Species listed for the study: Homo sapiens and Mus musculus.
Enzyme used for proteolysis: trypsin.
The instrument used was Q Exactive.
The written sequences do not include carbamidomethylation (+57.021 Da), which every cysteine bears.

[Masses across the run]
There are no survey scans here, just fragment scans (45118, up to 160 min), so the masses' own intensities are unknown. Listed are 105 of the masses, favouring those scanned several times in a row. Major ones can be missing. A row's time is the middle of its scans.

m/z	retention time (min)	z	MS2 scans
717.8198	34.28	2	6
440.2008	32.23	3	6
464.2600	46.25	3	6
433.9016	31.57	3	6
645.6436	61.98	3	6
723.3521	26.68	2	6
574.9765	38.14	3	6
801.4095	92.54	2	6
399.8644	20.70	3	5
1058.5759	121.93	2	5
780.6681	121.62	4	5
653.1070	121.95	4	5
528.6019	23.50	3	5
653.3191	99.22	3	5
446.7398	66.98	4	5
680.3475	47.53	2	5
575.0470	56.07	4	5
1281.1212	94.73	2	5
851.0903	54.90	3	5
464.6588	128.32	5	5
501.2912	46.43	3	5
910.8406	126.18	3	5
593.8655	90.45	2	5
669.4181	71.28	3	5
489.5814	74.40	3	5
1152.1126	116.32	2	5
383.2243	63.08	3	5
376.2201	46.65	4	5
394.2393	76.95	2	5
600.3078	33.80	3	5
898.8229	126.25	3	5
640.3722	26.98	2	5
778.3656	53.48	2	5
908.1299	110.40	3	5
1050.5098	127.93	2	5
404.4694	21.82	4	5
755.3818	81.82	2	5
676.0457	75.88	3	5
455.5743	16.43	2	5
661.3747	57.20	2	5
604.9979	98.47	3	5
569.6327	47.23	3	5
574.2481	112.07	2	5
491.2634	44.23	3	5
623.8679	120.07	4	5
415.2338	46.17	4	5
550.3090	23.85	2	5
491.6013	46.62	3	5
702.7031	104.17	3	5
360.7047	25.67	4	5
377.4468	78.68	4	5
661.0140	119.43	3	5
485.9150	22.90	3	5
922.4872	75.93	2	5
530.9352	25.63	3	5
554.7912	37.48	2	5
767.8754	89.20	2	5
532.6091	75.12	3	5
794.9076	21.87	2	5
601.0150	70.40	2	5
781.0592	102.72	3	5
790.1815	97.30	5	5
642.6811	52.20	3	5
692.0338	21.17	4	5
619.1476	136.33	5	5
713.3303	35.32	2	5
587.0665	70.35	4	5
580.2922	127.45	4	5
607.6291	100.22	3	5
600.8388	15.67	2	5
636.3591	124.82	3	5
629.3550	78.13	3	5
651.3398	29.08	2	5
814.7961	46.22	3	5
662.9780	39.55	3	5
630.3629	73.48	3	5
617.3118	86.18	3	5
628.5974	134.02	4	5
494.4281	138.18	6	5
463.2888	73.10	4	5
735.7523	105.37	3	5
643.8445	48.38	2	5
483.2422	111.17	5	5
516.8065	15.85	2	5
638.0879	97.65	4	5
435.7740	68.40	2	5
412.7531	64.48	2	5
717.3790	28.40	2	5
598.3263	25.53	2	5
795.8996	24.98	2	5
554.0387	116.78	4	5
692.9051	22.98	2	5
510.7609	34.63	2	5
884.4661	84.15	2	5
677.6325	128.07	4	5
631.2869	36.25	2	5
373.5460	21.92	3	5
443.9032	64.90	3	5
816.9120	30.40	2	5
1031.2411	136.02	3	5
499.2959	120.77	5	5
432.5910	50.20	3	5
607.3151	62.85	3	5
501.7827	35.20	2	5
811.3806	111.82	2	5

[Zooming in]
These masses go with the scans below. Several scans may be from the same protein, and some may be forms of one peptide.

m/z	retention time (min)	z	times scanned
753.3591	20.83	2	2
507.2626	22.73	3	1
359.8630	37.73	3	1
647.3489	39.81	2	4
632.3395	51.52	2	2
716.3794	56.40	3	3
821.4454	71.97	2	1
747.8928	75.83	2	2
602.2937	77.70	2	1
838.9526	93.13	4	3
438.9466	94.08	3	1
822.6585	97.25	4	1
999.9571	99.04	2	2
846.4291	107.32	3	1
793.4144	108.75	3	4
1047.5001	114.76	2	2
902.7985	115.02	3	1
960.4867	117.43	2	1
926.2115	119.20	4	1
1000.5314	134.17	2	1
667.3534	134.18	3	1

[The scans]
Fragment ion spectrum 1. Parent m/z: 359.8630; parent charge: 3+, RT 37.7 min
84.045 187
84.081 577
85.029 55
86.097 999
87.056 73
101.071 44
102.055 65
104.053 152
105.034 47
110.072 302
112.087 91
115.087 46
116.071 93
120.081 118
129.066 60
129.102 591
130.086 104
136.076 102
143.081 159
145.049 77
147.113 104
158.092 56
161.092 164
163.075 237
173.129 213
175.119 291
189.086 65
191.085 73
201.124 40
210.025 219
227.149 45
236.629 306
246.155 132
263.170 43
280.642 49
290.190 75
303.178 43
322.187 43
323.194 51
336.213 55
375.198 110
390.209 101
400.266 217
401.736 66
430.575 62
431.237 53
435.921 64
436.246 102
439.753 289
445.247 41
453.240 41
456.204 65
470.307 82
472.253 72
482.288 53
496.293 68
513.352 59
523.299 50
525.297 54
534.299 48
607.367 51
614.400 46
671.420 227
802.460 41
Marked peaks: 86.097 (imm(L/I)), 84.081 (imm(K-NH3)), 175.119 (y1), 671.420 (y6), 400.266 (y3), 161.092 (a2), 104.053 (imm(M)), 436.246 (y8-H2O²⁺), 112.087 (imm(R-NH3)), 401.736 (y7²⁺), 189.086 (b2), 513.352 (y4), 158.092 (y1-NH3), 336.213 (y6²⁺), 614.400 (y5), 802.460 (y7), 445.247 (y8²⁺)
Match: TSSMGTLPKR
Probability: 99%
Other candidates: -

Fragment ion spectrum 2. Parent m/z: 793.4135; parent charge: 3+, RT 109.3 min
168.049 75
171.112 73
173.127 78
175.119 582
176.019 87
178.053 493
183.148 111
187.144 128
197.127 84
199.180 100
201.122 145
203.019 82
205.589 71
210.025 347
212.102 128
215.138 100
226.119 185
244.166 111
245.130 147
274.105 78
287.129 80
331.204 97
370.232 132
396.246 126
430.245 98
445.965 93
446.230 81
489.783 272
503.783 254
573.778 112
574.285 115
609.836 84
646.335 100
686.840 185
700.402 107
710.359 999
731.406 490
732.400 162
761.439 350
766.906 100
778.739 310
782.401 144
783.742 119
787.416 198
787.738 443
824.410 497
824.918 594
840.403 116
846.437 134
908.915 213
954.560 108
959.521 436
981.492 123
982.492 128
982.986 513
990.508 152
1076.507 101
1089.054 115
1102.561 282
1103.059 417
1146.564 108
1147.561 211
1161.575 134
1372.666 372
Marked peaks: nothing assigned
Match: no peptide assigned

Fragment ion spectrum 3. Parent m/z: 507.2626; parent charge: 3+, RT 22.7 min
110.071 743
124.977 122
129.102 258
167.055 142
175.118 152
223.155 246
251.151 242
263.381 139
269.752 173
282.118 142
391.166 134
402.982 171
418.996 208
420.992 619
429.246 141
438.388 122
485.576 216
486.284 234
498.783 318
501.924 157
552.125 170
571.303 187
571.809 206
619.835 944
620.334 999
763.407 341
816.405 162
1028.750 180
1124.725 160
Marked peaks: 620.334 (y11²⁺ iso1), 619.835 (y11²⁺), 110.071 (imm(H)), 571.809 (y10²⁺ iso1), 571.303 (y10²⁺), 175.118 (y1), 282.118 (b3)
Match: GSHPSSTPQRVPNR
Probability: 60%
Other candidates: something else [40%]

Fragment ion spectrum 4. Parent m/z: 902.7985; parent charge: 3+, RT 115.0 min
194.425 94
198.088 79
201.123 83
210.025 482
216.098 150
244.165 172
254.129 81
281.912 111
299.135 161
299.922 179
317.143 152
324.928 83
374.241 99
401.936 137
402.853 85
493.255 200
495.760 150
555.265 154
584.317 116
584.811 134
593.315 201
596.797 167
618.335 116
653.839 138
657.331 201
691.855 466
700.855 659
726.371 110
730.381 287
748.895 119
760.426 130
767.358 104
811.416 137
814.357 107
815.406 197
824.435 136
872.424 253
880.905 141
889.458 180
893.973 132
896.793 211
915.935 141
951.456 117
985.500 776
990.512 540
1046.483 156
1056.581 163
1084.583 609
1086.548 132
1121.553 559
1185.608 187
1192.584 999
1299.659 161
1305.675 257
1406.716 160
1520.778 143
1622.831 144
Marked peaks: nothing assigned
Match: no reliable match

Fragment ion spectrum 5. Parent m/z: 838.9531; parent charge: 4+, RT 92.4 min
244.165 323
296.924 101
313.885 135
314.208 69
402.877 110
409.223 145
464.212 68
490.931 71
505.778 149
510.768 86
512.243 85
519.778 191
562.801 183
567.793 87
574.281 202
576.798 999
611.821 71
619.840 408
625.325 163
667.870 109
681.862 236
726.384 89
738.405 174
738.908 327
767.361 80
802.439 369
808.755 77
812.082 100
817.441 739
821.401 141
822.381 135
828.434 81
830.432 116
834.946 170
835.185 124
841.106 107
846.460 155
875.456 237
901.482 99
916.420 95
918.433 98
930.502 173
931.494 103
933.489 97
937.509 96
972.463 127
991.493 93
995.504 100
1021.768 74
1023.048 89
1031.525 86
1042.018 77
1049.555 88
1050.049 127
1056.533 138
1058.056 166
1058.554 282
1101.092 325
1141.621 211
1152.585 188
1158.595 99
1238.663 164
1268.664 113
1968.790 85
Marked peaks: 576.798 (b10²⁺), 817.441 (y8), 619.840 (y12²⁺), 802.439 (b14²⁺), 1101.092 (y21²⁺), 244.165 (y2), 1058.554 (b19²⁺ iso1), 875.456 (y17²⁺), 681.862 (b12²⁺), 1141.621 (y11), 574.281 (int. PSSSSK), 519.778 (b9²⁺), 1152.585 (b10), 562.801 (y11-NH3²⁺), 738.405 (b13²⁺), 1058.056 (b19²⁺), 1238.663 (y12), 625.325 (b11²⁺), 409.223 (y8²⁺), 1050.049 (b19-NH3²⁺ iso1), 1268.664 (b23²⁺), 901.482 (b8), 1049.555 (b19-NH3²⁺), 567.793 (b10-H2O²⁺), 510.768 (b9-H2O²⁺), 512.243 (int. PGKDN)
Match: GPLRQTFTHNPLLQPGKDNPPNIPSSSSKPK
Probability: 90%
Other candidates: -

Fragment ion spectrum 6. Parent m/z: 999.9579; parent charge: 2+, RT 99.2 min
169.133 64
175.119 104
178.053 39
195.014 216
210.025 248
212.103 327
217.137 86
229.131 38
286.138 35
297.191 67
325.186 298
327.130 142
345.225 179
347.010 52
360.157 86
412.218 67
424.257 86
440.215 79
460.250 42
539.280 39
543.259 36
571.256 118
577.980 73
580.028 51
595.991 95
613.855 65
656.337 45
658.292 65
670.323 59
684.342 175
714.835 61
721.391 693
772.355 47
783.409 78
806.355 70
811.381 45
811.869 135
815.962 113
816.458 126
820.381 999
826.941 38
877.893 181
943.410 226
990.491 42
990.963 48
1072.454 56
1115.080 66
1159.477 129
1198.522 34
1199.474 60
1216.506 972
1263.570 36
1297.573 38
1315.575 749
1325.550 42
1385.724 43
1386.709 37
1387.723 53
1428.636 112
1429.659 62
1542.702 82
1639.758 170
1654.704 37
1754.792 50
Marked peaks: nothing assigned
Match: none found

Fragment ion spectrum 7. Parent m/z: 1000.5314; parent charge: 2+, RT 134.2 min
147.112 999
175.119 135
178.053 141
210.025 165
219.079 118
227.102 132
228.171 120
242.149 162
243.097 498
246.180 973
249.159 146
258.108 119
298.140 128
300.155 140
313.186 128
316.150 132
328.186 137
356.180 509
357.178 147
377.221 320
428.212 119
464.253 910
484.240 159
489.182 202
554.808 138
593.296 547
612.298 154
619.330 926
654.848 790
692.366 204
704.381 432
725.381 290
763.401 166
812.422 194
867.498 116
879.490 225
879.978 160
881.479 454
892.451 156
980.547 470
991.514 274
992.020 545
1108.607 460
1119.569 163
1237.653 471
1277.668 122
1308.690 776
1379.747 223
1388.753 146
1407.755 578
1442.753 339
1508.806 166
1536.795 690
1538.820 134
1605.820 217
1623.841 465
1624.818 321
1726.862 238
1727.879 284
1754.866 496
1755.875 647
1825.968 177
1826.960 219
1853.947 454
Marked peaks: 147.112 (y1), 246.180 (y2), 619.330 (b10²⁺), 464.253 (y4), 654.848 (b11²⁺), 1308.690 (b11), 1536.795 (b13), 1755.875 (b15 iso1), 1407.755 (b12), 593.296 (y5), 992.020 (precursor-NH3²⁺), 356.180 (b3), 243.097 (b2), 1754.866 (b15), 1237.653 (b10), 980.547 (b8), 1623.841 (b14), 1108.607 (b9), 1853.947 (b16), 881.479 (b7), 704.381 (b12²⁺), 377.221 (y3), 725.381 (b6), 991.514 (precursor-H2O²⁺), 1605.820 (b14-H2O), 692.366 (y6), 812.422 (b14²⁺), 763.401 (y7), 1508.806 (a13), 1119.569 (y10), 242.149 (int. LQ), 484.240 (b4), 612.298 (b5), 357.178 (int. VQE), 1388.753 (y12), 300.155 (int. EAV), 554.808 (b9²⁺), 328.186 (a3), 316.150 (int. VES), 298.140 (int. VES-H2O), 228.171 (y2-H2O), 258.108 (int. QE), 428.212 (int. VQEA), 219.079 (int. SM)
Match: [Acetyl]-AELQQLRVQEAVESMVK
Probability: 99%
Other candidates: -

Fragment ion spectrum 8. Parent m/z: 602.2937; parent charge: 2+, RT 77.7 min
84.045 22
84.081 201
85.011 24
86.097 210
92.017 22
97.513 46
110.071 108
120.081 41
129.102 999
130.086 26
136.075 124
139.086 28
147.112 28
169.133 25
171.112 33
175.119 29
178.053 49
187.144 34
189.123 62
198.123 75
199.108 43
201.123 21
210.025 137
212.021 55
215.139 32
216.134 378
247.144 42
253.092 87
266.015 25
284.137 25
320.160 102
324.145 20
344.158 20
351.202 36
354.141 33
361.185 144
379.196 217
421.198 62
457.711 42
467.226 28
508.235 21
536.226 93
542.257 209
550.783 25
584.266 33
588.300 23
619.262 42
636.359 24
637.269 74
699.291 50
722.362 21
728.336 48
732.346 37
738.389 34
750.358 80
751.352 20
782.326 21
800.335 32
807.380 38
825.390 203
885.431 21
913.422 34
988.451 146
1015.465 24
Marked peaks: 216.134 (b2), 379.196 (b3), 86.097 (imm(L/I)), 542.257 (y5), 825.390 (y7), 84.081 (imm(K-NH3)), 988.451 (y8), 361.185 (b3-H2O), 136.075 (imm(Y)), 110.071 (imm(H)), 536.226 (int. PWHD), 253.092 (int. HD), 750.358 (int. PWHDTL), 198.123 (b2-H2O), 637.269 (int. PWHDT), 421.198 (int. PWH), 189.123 (y2), 728.336 (y6), 199.108 (b2-NH3), 457.711 (b7²⁺), 807.380 (y7-H2O), 351.202 (a3), 187.144 (int. TL-CO), 171.112 (y2-H2O), 354.141 (int. HDT), 215.139 (int. TL), 467.226 (int. HDTL), 284.137 (int. PW), 1015.465 (b8), 508.235 (b8²⁺), 324.145 (int. WH)
Match: SKYPWHDTLG
Probability: 99%
Other candidates: -

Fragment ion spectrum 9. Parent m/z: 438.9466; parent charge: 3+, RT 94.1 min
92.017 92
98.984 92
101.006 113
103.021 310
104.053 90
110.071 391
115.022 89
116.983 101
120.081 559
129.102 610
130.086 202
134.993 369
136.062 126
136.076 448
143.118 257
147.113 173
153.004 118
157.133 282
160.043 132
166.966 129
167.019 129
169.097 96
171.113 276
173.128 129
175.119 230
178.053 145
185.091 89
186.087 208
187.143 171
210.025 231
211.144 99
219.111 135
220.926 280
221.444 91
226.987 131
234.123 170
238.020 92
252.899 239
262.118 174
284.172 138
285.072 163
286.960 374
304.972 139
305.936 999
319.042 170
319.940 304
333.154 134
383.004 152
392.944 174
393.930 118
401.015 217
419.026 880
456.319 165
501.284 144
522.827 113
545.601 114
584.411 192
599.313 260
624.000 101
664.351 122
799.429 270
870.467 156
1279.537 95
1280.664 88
Marked peaks: nothing assigned
Match: unknown

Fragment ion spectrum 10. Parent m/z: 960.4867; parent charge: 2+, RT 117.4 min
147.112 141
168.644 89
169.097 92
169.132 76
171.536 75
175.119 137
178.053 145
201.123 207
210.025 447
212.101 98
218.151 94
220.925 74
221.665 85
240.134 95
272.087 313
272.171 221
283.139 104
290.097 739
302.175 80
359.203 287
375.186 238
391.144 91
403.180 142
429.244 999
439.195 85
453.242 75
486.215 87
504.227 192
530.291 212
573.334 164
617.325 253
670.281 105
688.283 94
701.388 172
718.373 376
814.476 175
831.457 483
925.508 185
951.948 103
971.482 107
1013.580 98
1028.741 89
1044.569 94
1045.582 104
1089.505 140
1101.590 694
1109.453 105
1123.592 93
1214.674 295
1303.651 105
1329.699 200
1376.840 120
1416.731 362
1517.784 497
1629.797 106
Marked peaks: 429.244 (y4), 290.097 (b3), 1101.590 (y11), 1517.784 (y15), 831.457 (y8), 718.373 (y7), 1416.731 (y14), 272.087 (b3-H2O), 1214.674 (y12), 617.325 (y6), 375.186 (a4), 530.291 (y5), 201.123 (y2-NH3), 1329.699 (y13), 504.227 (b5), 403.180 (b4), 147.112 (y1), 1089.505 (b11), 1303.651 (b13), 283.139 (int. PNA), 212.101 (int. PN), 218.151 (y2), 688.283 (b7-H2O), 1044.569 (y10), 486.215 (b5-H2O)
Match: SSDITSDLGNVLTSTPNAK
Probability: 90%
Other candidates: -

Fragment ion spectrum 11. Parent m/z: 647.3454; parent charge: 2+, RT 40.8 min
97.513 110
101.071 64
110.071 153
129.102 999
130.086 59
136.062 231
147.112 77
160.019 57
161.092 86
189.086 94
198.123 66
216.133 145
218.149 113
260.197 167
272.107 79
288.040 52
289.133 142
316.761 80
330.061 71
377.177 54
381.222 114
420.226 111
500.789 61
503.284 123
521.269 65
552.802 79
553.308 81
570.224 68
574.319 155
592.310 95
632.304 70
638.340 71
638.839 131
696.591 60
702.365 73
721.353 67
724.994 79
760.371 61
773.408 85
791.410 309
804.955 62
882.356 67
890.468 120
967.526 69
Marked peaks: 791.410 (y7), 260.197 (y2), 574.319 (b6), 638.839 (precursor-NH3²⁺), 503.284 (b5), 890.468 (y8), 420.226 (y3), 592.310 (y5), 189.086 (b2), 161.092 (a2), 773.408 (b8), 553.308 (y10²⁺), 702.365 (b7), 638.340 (precursor-H2O²⁺), 521.269 (y4), 101.071 (imm(Q)), 500.789 (y9-H2O²⁺)
Match: TSSKVAQATCKL
Probability: 99%
Other candidates: -

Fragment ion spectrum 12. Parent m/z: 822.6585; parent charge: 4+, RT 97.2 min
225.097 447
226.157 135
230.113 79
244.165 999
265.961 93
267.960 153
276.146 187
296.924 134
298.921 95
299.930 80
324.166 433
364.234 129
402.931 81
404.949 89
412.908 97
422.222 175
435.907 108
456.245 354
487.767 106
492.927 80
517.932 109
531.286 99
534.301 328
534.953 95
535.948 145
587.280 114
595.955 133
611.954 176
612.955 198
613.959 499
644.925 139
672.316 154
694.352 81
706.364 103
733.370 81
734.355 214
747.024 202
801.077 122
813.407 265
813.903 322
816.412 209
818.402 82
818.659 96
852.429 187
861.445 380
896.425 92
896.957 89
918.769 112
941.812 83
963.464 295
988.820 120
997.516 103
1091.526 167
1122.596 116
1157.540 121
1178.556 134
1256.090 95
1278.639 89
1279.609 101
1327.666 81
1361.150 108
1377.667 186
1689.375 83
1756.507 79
Marked peaks: 244.165 (y2), 225.097 (b2), 324.166 (b3), 861.445 (b8), 456.245 (y4), 534.301 (b5), 963.464 (y8), 734.355 (y6), 1377.667 (y26²⁺), 422.222 (b8-H2O²⁺), 1091.526 (y10), 1178.556 (y11), 1157.540 (y22²⁺), 988.820 (y28³⁺), 587.280 (y5), 918.769 (y26³⁺), 487.767 (b9²⁺), 1279.609 (y12), 531.286 (b10²⁺), 818.659 (precursor-NH3⁴⁺ iso1), 818.402 (precursor-NH3⁴⁺), 492.927 (b14³⁺), 230.113 (int. TQ)
Match: HSVPLPTELSSEAKTKSESTSGATQFMPDPK
Probability: 99%
Other candidates: -

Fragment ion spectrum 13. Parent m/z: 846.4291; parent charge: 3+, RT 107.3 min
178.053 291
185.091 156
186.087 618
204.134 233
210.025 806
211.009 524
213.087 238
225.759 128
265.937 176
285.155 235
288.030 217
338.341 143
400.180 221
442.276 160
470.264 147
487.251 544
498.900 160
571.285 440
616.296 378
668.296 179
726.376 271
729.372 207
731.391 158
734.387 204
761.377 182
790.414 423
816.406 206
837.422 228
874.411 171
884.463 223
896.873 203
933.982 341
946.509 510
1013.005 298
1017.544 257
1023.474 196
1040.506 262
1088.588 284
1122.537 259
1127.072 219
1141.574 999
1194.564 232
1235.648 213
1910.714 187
Marked peaks: 1141.574 (y11), 186.087 (b2), 487.251 (y5), 571.285 (y11²⁺), 616.296 (y6), 933.982 (y18²⁺), 1013.005 (y20²⁺), 285.155 (b3), 204.134 (y2), 400.180 (b4), 1127.072 (y22²⁺), 729.372 (y7), 816.406 (y8)
Match: ANVDISAPKVDTNAPDLSLEGPEGK
Probability: 90%
Other candidates: -

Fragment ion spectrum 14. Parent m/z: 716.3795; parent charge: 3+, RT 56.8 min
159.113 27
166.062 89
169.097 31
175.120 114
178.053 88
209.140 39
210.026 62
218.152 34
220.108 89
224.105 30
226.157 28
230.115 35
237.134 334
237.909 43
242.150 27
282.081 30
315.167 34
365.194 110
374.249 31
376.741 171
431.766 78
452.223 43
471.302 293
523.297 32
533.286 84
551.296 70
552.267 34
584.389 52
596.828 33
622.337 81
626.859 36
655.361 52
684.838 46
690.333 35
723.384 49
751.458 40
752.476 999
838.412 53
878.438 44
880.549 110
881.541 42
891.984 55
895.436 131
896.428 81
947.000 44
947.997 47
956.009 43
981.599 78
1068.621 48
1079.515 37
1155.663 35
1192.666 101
Marked peaks: 752.476 (y7), 237.134 (b2), 471.302 (y4), 376.741 (y7²⁺), 895.436 (b9), 175.120 (y1), 880.549 (y8), 365.194 (b3), 533.286 (b5-H2O), 622.337 (b6), 981.599 (y9), 551.296 (b5), 891.984 (y18²⁺), 838.412 (b8), 584.389 (y5), 655.361 (y13²⁺), 723.384 (b7), 1068.621 (y10), 878.438 (b18-H2O²⁺), 947.000 (y19-H2O²⁺), 452.223 (b4), 956.009 (y19²⁺), 209.140 (a2), 1079.515 (b11), 626.859 (y12²⁺), 1155.663 (y11), 230.115 (int. TQ), 315.167 (int. QSV), 523.297 (a5), 169.097 (int. PA), 374.249 (y3), 226.157 (int. PK)
Match: VHQSVATDGPSSTQPALPKAR
Probability: 99%
Other candidates: -

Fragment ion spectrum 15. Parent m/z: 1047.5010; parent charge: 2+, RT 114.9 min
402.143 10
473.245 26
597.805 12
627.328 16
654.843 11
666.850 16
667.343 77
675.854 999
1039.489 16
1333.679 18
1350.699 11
Marked peaks: 675.854 (y11²⁺), 667.343 (y11-NH3²⁺), 473.245 (y4), 1333.679 (y11-NH3), 666.850 (y11-H2O²⁺), 627.328 (y10²⁺), 1350.699 (y11), 402.143 (b3)
Match: [Acetyl]-MNNLNDPPNWNIRPNSR
Probability: 90%
Other candidates: -

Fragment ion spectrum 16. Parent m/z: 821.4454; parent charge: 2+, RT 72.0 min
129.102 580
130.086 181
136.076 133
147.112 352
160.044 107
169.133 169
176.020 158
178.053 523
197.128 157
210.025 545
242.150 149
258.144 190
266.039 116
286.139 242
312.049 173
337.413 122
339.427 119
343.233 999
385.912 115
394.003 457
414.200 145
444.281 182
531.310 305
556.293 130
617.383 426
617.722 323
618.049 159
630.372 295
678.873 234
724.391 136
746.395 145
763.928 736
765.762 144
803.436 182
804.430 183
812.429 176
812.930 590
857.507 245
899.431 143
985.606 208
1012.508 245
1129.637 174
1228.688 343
Marked peaks: 343.233 (y3), 763.928 (y14²⁺), 812.930 (precursor-NH3²⁺), 129.102 (y1-H2O), 147.112 (y1), 1228.688 (y11), 531.310 (y5), 630.372 (y6), 1012.508 (b9), 857.507 (y8), 286.139 (b3), 678.873 (y12²⁺), 985.606 (y9), 258.144 (a3), 444.281 (y4), 130.086 (y1-NH3), 812.429 (precursor-H2O²⁺), 169.133 (int. PV-CO), 197.128 (int. PV), 242.150 (int. LQ), 414.200 (b4), 899.431 (b8), 556.293 (b10²⁺)
Match: DGLQNEKNIVSTPVK
Probability: 99%
Other candidates: -

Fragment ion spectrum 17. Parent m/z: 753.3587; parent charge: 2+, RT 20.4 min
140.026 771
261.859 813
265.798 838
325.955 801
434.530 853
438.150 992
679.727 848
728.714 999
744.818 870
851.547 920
Marked peaks: 438.150 (b3)
Match: CYNCGQIGHLKR
Probability: 60%
Other candidates: something else [40%]

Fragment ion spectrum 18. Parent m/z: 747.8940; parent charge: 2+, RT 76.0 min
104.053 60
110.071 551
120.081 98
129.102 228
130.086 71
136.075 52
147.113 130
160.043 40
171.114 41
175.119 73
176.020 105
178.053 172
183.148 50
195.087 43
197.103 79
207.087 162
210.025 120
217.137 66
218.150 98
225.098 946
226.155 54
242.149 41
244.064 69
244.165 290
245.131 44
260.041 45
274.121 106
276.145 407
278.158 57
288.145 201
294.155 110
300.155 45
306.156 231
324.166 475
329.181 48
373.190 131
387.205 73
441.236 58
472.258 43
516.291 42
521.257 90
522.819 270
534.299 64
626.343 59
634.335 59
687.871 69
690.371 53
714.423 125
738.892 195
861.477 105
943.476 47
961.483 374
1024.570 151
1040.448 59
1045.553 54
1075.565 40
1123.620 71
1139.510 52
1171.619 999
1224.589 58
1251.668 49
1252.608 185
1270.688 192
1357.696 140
Relative to scan 12, the neutral mass is about 1792.83 Da lighter. The peaks in common include scan 12's b2, b3 and b5.
Marked peaks: 1171.619 (y11), 225.098 (b2), 110.071 (imm(H)), 324.166 (b3), 961.483 (y9), 306.156 (b3-H2O), 129.102 (y1-H2O), 738.892 (precursor-H2O²⁺), 1270.688 (y12), 207.087 (b2-H2O), 373.190 (y7-H2O²⁺), 147.113 (y1), 218.150 (y2), 521.257 (y5), 197.103 (a2), 130.086 (y1-NH3), 534.299 (b5), 634.335 (y6), 441.236 (int. LPTE), 329.181 (y3-H2O), 943.476 (y9-H2O), 516.291 (b5-H2O)
Match: HSVPLPTELSSEAK
Probability: 99%
Other candidates: -

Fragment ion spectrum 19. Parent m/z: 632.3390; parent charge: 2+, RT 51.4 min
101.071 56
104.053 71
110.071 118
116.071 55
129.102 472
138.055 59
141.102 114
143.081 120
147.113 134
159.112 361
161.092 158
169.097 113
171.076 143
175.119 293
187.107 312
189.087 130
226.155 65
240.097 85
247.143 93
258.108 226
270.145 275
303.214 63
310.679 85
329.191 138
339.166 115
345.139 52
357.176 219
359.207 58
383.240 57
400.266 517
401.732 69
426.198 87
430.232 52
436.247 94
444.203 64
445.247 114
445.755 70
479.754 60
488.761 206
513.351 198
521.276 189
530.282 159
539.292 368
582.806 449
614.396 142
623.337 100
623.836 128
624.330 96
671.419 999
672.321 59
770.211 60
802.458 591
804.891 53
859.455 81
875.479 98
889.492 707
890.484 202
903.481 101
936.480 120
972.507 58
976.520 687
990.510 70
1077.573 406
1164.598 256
Relative to scan 1, this peptide measures about 186.10 Da heavier. The peaks in common include scan 1's y1, y3, y4, y5, y6, y7, y7²⁺ and y8²⁺.
Marked peaks: 671.419 (y6), 889.492 (y8), 976.520 (y9), 802.458 (y7), 400.266 (y3), 582.806 (y11²⁺), 1077.573 (y10), 539.292 (y10²⁺), 159.112 (a2), 187.107 (b2), 175.119 (y1), 270.145 (b3-H2O), 1164.598 (y11), 357.176 (b4-H2O), 488.761 (y9²⁺), 513.351 (y4), 530.282 (y10-H2O²⁺), 161.092 (int. ST-CO), 171.076 (int. ST-H2O), 614.396 (y5), 189.087 (int. ST), 623.836 (precursor-H2O²⁺ iso1), 445.247 (y8²⁺), 169.097 (b2-H2O), 623.337 (precursor-H2O²⁺), 436.247 (y8-H2O²⁺), 104.053 (imm(M)), 401.732 (y7²⁺), 226.155 (int. PK), 444.203 (b5-H2O), 303.214 (y2), 479.754 (y9-H2O²⁺), 383.240 (y3-NH3)
Match: VSTSSMGTLPKR
Probability: 99%
Other candidates: -

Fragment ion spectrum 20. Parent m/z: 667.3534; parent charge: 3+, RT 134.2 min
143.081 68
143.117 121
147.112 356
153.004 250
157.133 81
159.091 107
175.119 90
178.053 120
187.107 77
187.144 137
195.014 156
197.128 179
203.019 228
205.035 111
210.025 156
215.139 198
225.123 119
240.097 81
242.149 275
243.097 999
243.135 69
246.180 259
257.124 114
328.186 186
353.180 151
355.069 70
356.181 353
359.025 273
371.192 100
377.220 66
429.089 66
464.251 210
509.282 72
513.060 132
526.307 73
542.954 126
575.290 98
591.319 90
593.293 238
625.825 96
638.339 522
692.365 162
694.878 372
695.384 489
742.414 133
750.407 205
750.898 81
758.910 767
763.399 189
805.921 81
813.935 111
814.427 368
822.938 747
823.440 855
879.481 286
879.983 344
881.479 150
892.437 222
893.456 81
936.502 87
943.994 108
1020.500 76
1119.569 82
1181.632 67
The same neutral mass as scan 7, at another charge and at about the same time. The peaks in common include scan 7's y1, y2, y3, y4, y5, y6, y7 and y10.
Marked peaks: 243.097 (b2), 823.440 (y14²⁺ iso1), 758.910 (y13²⁺), 822.938 (y14²⁺), 638.339 (y11²⁺), 695.384 (b12-H2O²⁺), 694.878 (y12²⁺), 814.427 (y14-NH3²⁺), 147.112 (y1), 356.181 (b3), 879.983 (y15²⁺ iso1), 879.481 (y15²⁺), 242.149 (int. LQ), 246.180 (y2), 593.293 (y5), 892.437 (y8), 464.251 (y4), 215.139 (int. EL-CO), 763.399 (y7), 328.186 (a3), 692.365 (y6), 353.180 (int. ELQ-H2O), 881.479 (b7), 225.123 (int. EL-H2O), 257.124 (int. QQ), 813.935 (y14-H2O²⁺), 943.994 (y16²⁺), 371.192 (int. ELQ), 575.290 (y5-H2O), 1119.569 (y10), 1020.500 (y9), 526.307 (int. QQLR), 243.135 (int. EL), 377.220 (y3)
Match: [Acetyl]-AELQQLRVQEAVESMVK
Probability: 99%
Other candidates: -

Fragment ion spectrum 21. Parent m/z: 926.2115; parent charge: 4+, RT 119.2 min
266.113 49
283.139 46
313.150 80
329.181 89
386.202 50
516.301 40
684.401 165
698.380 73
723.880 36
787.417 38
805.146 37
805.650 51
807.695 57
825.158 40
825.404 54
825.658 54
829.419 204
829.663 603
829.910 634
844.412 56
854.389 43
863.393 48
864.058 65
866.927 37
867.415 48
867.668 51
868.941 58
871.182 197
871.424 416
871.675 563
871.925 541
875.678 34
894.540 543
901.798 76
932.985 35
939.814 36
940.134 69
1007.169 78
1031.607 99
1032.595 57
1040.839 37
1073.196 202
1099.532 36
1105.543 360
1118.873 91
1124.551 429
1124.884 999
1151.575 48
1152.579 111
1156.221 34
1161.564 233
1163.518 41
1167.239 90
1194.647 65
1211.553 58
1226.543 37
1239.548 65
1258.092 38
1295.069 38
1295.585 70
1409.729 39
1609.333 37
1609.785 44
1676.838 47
Marked peaks: 894.540 (y8), 684.401 (y6), 1031.607 (y9), 1194.647 (y10), 868.941 (y15²⁺), 516.301 (y9²⁺), 787.417 (y14²⁺), 932.985 (y16²⁺)
Match: TEQGPPSSEYIFERESKYGAHNYHPLPVALER
Probability: 60%
Other candidates: something else [40%]

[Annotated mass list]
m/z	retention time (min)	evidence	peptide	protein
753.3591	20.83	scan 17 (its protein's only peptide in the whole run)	CYNCGQIGHLKR (uncertain)	ERVK-5, if the peptide is right (rests on one peptide)
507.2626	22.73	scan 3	GSHPSSTPQRVPNR (uncertain)	SPATA20, if the peptide is right
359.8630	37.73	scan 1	TSSMGTLPKR	HMGCL
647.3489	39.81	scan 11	TSSKVAQATCKL	HMGCL
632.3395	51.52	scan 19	VSTSSMGTLPKR	HMGCL
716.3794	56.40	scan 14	VHQSVATDGPSSTQPALPKAR	NDUFS7
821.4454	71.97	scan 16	DGLQNEKNIVSTPVK	HMGCL
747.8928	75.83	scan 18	HSVPLPTELSSEAK	APOOL
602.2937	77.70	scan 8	SKYPWHDTLG	OXA1L
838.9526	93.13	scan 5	GPLRQTFTHNPLLQPGKDNPPNIPSSSSKPK	OXA1L
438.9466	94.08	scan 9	unassigned	-
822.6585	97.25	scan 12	HSVPLPTELSSEAKTKSESTSGATQFMPDPK	APOOL
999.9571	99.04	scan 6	unassigned	-
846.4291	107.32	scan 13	ANVDISAPKVDTNAPDLSLEGPEGK	AHNAK
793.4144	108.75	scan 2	unassigned	-
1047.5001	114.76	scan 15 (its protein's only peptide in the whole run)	[Acetyl]-MNNLNDPPNWNIRPNSR	CCDC127 (rests on one peptide)
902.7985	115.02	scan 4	unassigned	-
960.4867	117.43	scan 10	SSDITSDLGNVLTSTPNAK	ACBD5 (or a close relative)
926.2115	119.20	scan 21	TEQGPPSSEYIFERESKYGAHNYHPLPVALER (uncertain)	Oat, if the peptide is right
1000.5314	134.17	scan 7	[Acetyl]-AELQQLRVQEAVESMVK	FAM136A
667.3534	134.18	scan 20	[Acetyl]-AELQQLRVQEAVESMVK	FAM136A

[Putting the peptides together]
- Scans 1, 11, 16 and 19: 4 peptides of Hydroxymethylglutaryl-CoA lyase, mitochondrial (HMGCL, P35914). These scans cover residues 21-32, 42-56 and 314-325 of its 325 residues.
- Scans 5 and 8: 2 peptides of Mitochondrial inner membrane protein OXA1L (OXA1L, Q15070). These scans cover residues 395-435 of its 435 residues.
- Scans 12 and 18: 2 peptides of MICOS complex subunit MIC27 (APOOL, Q6UXV4). These scans cover residues 219-249 of its 268 residues.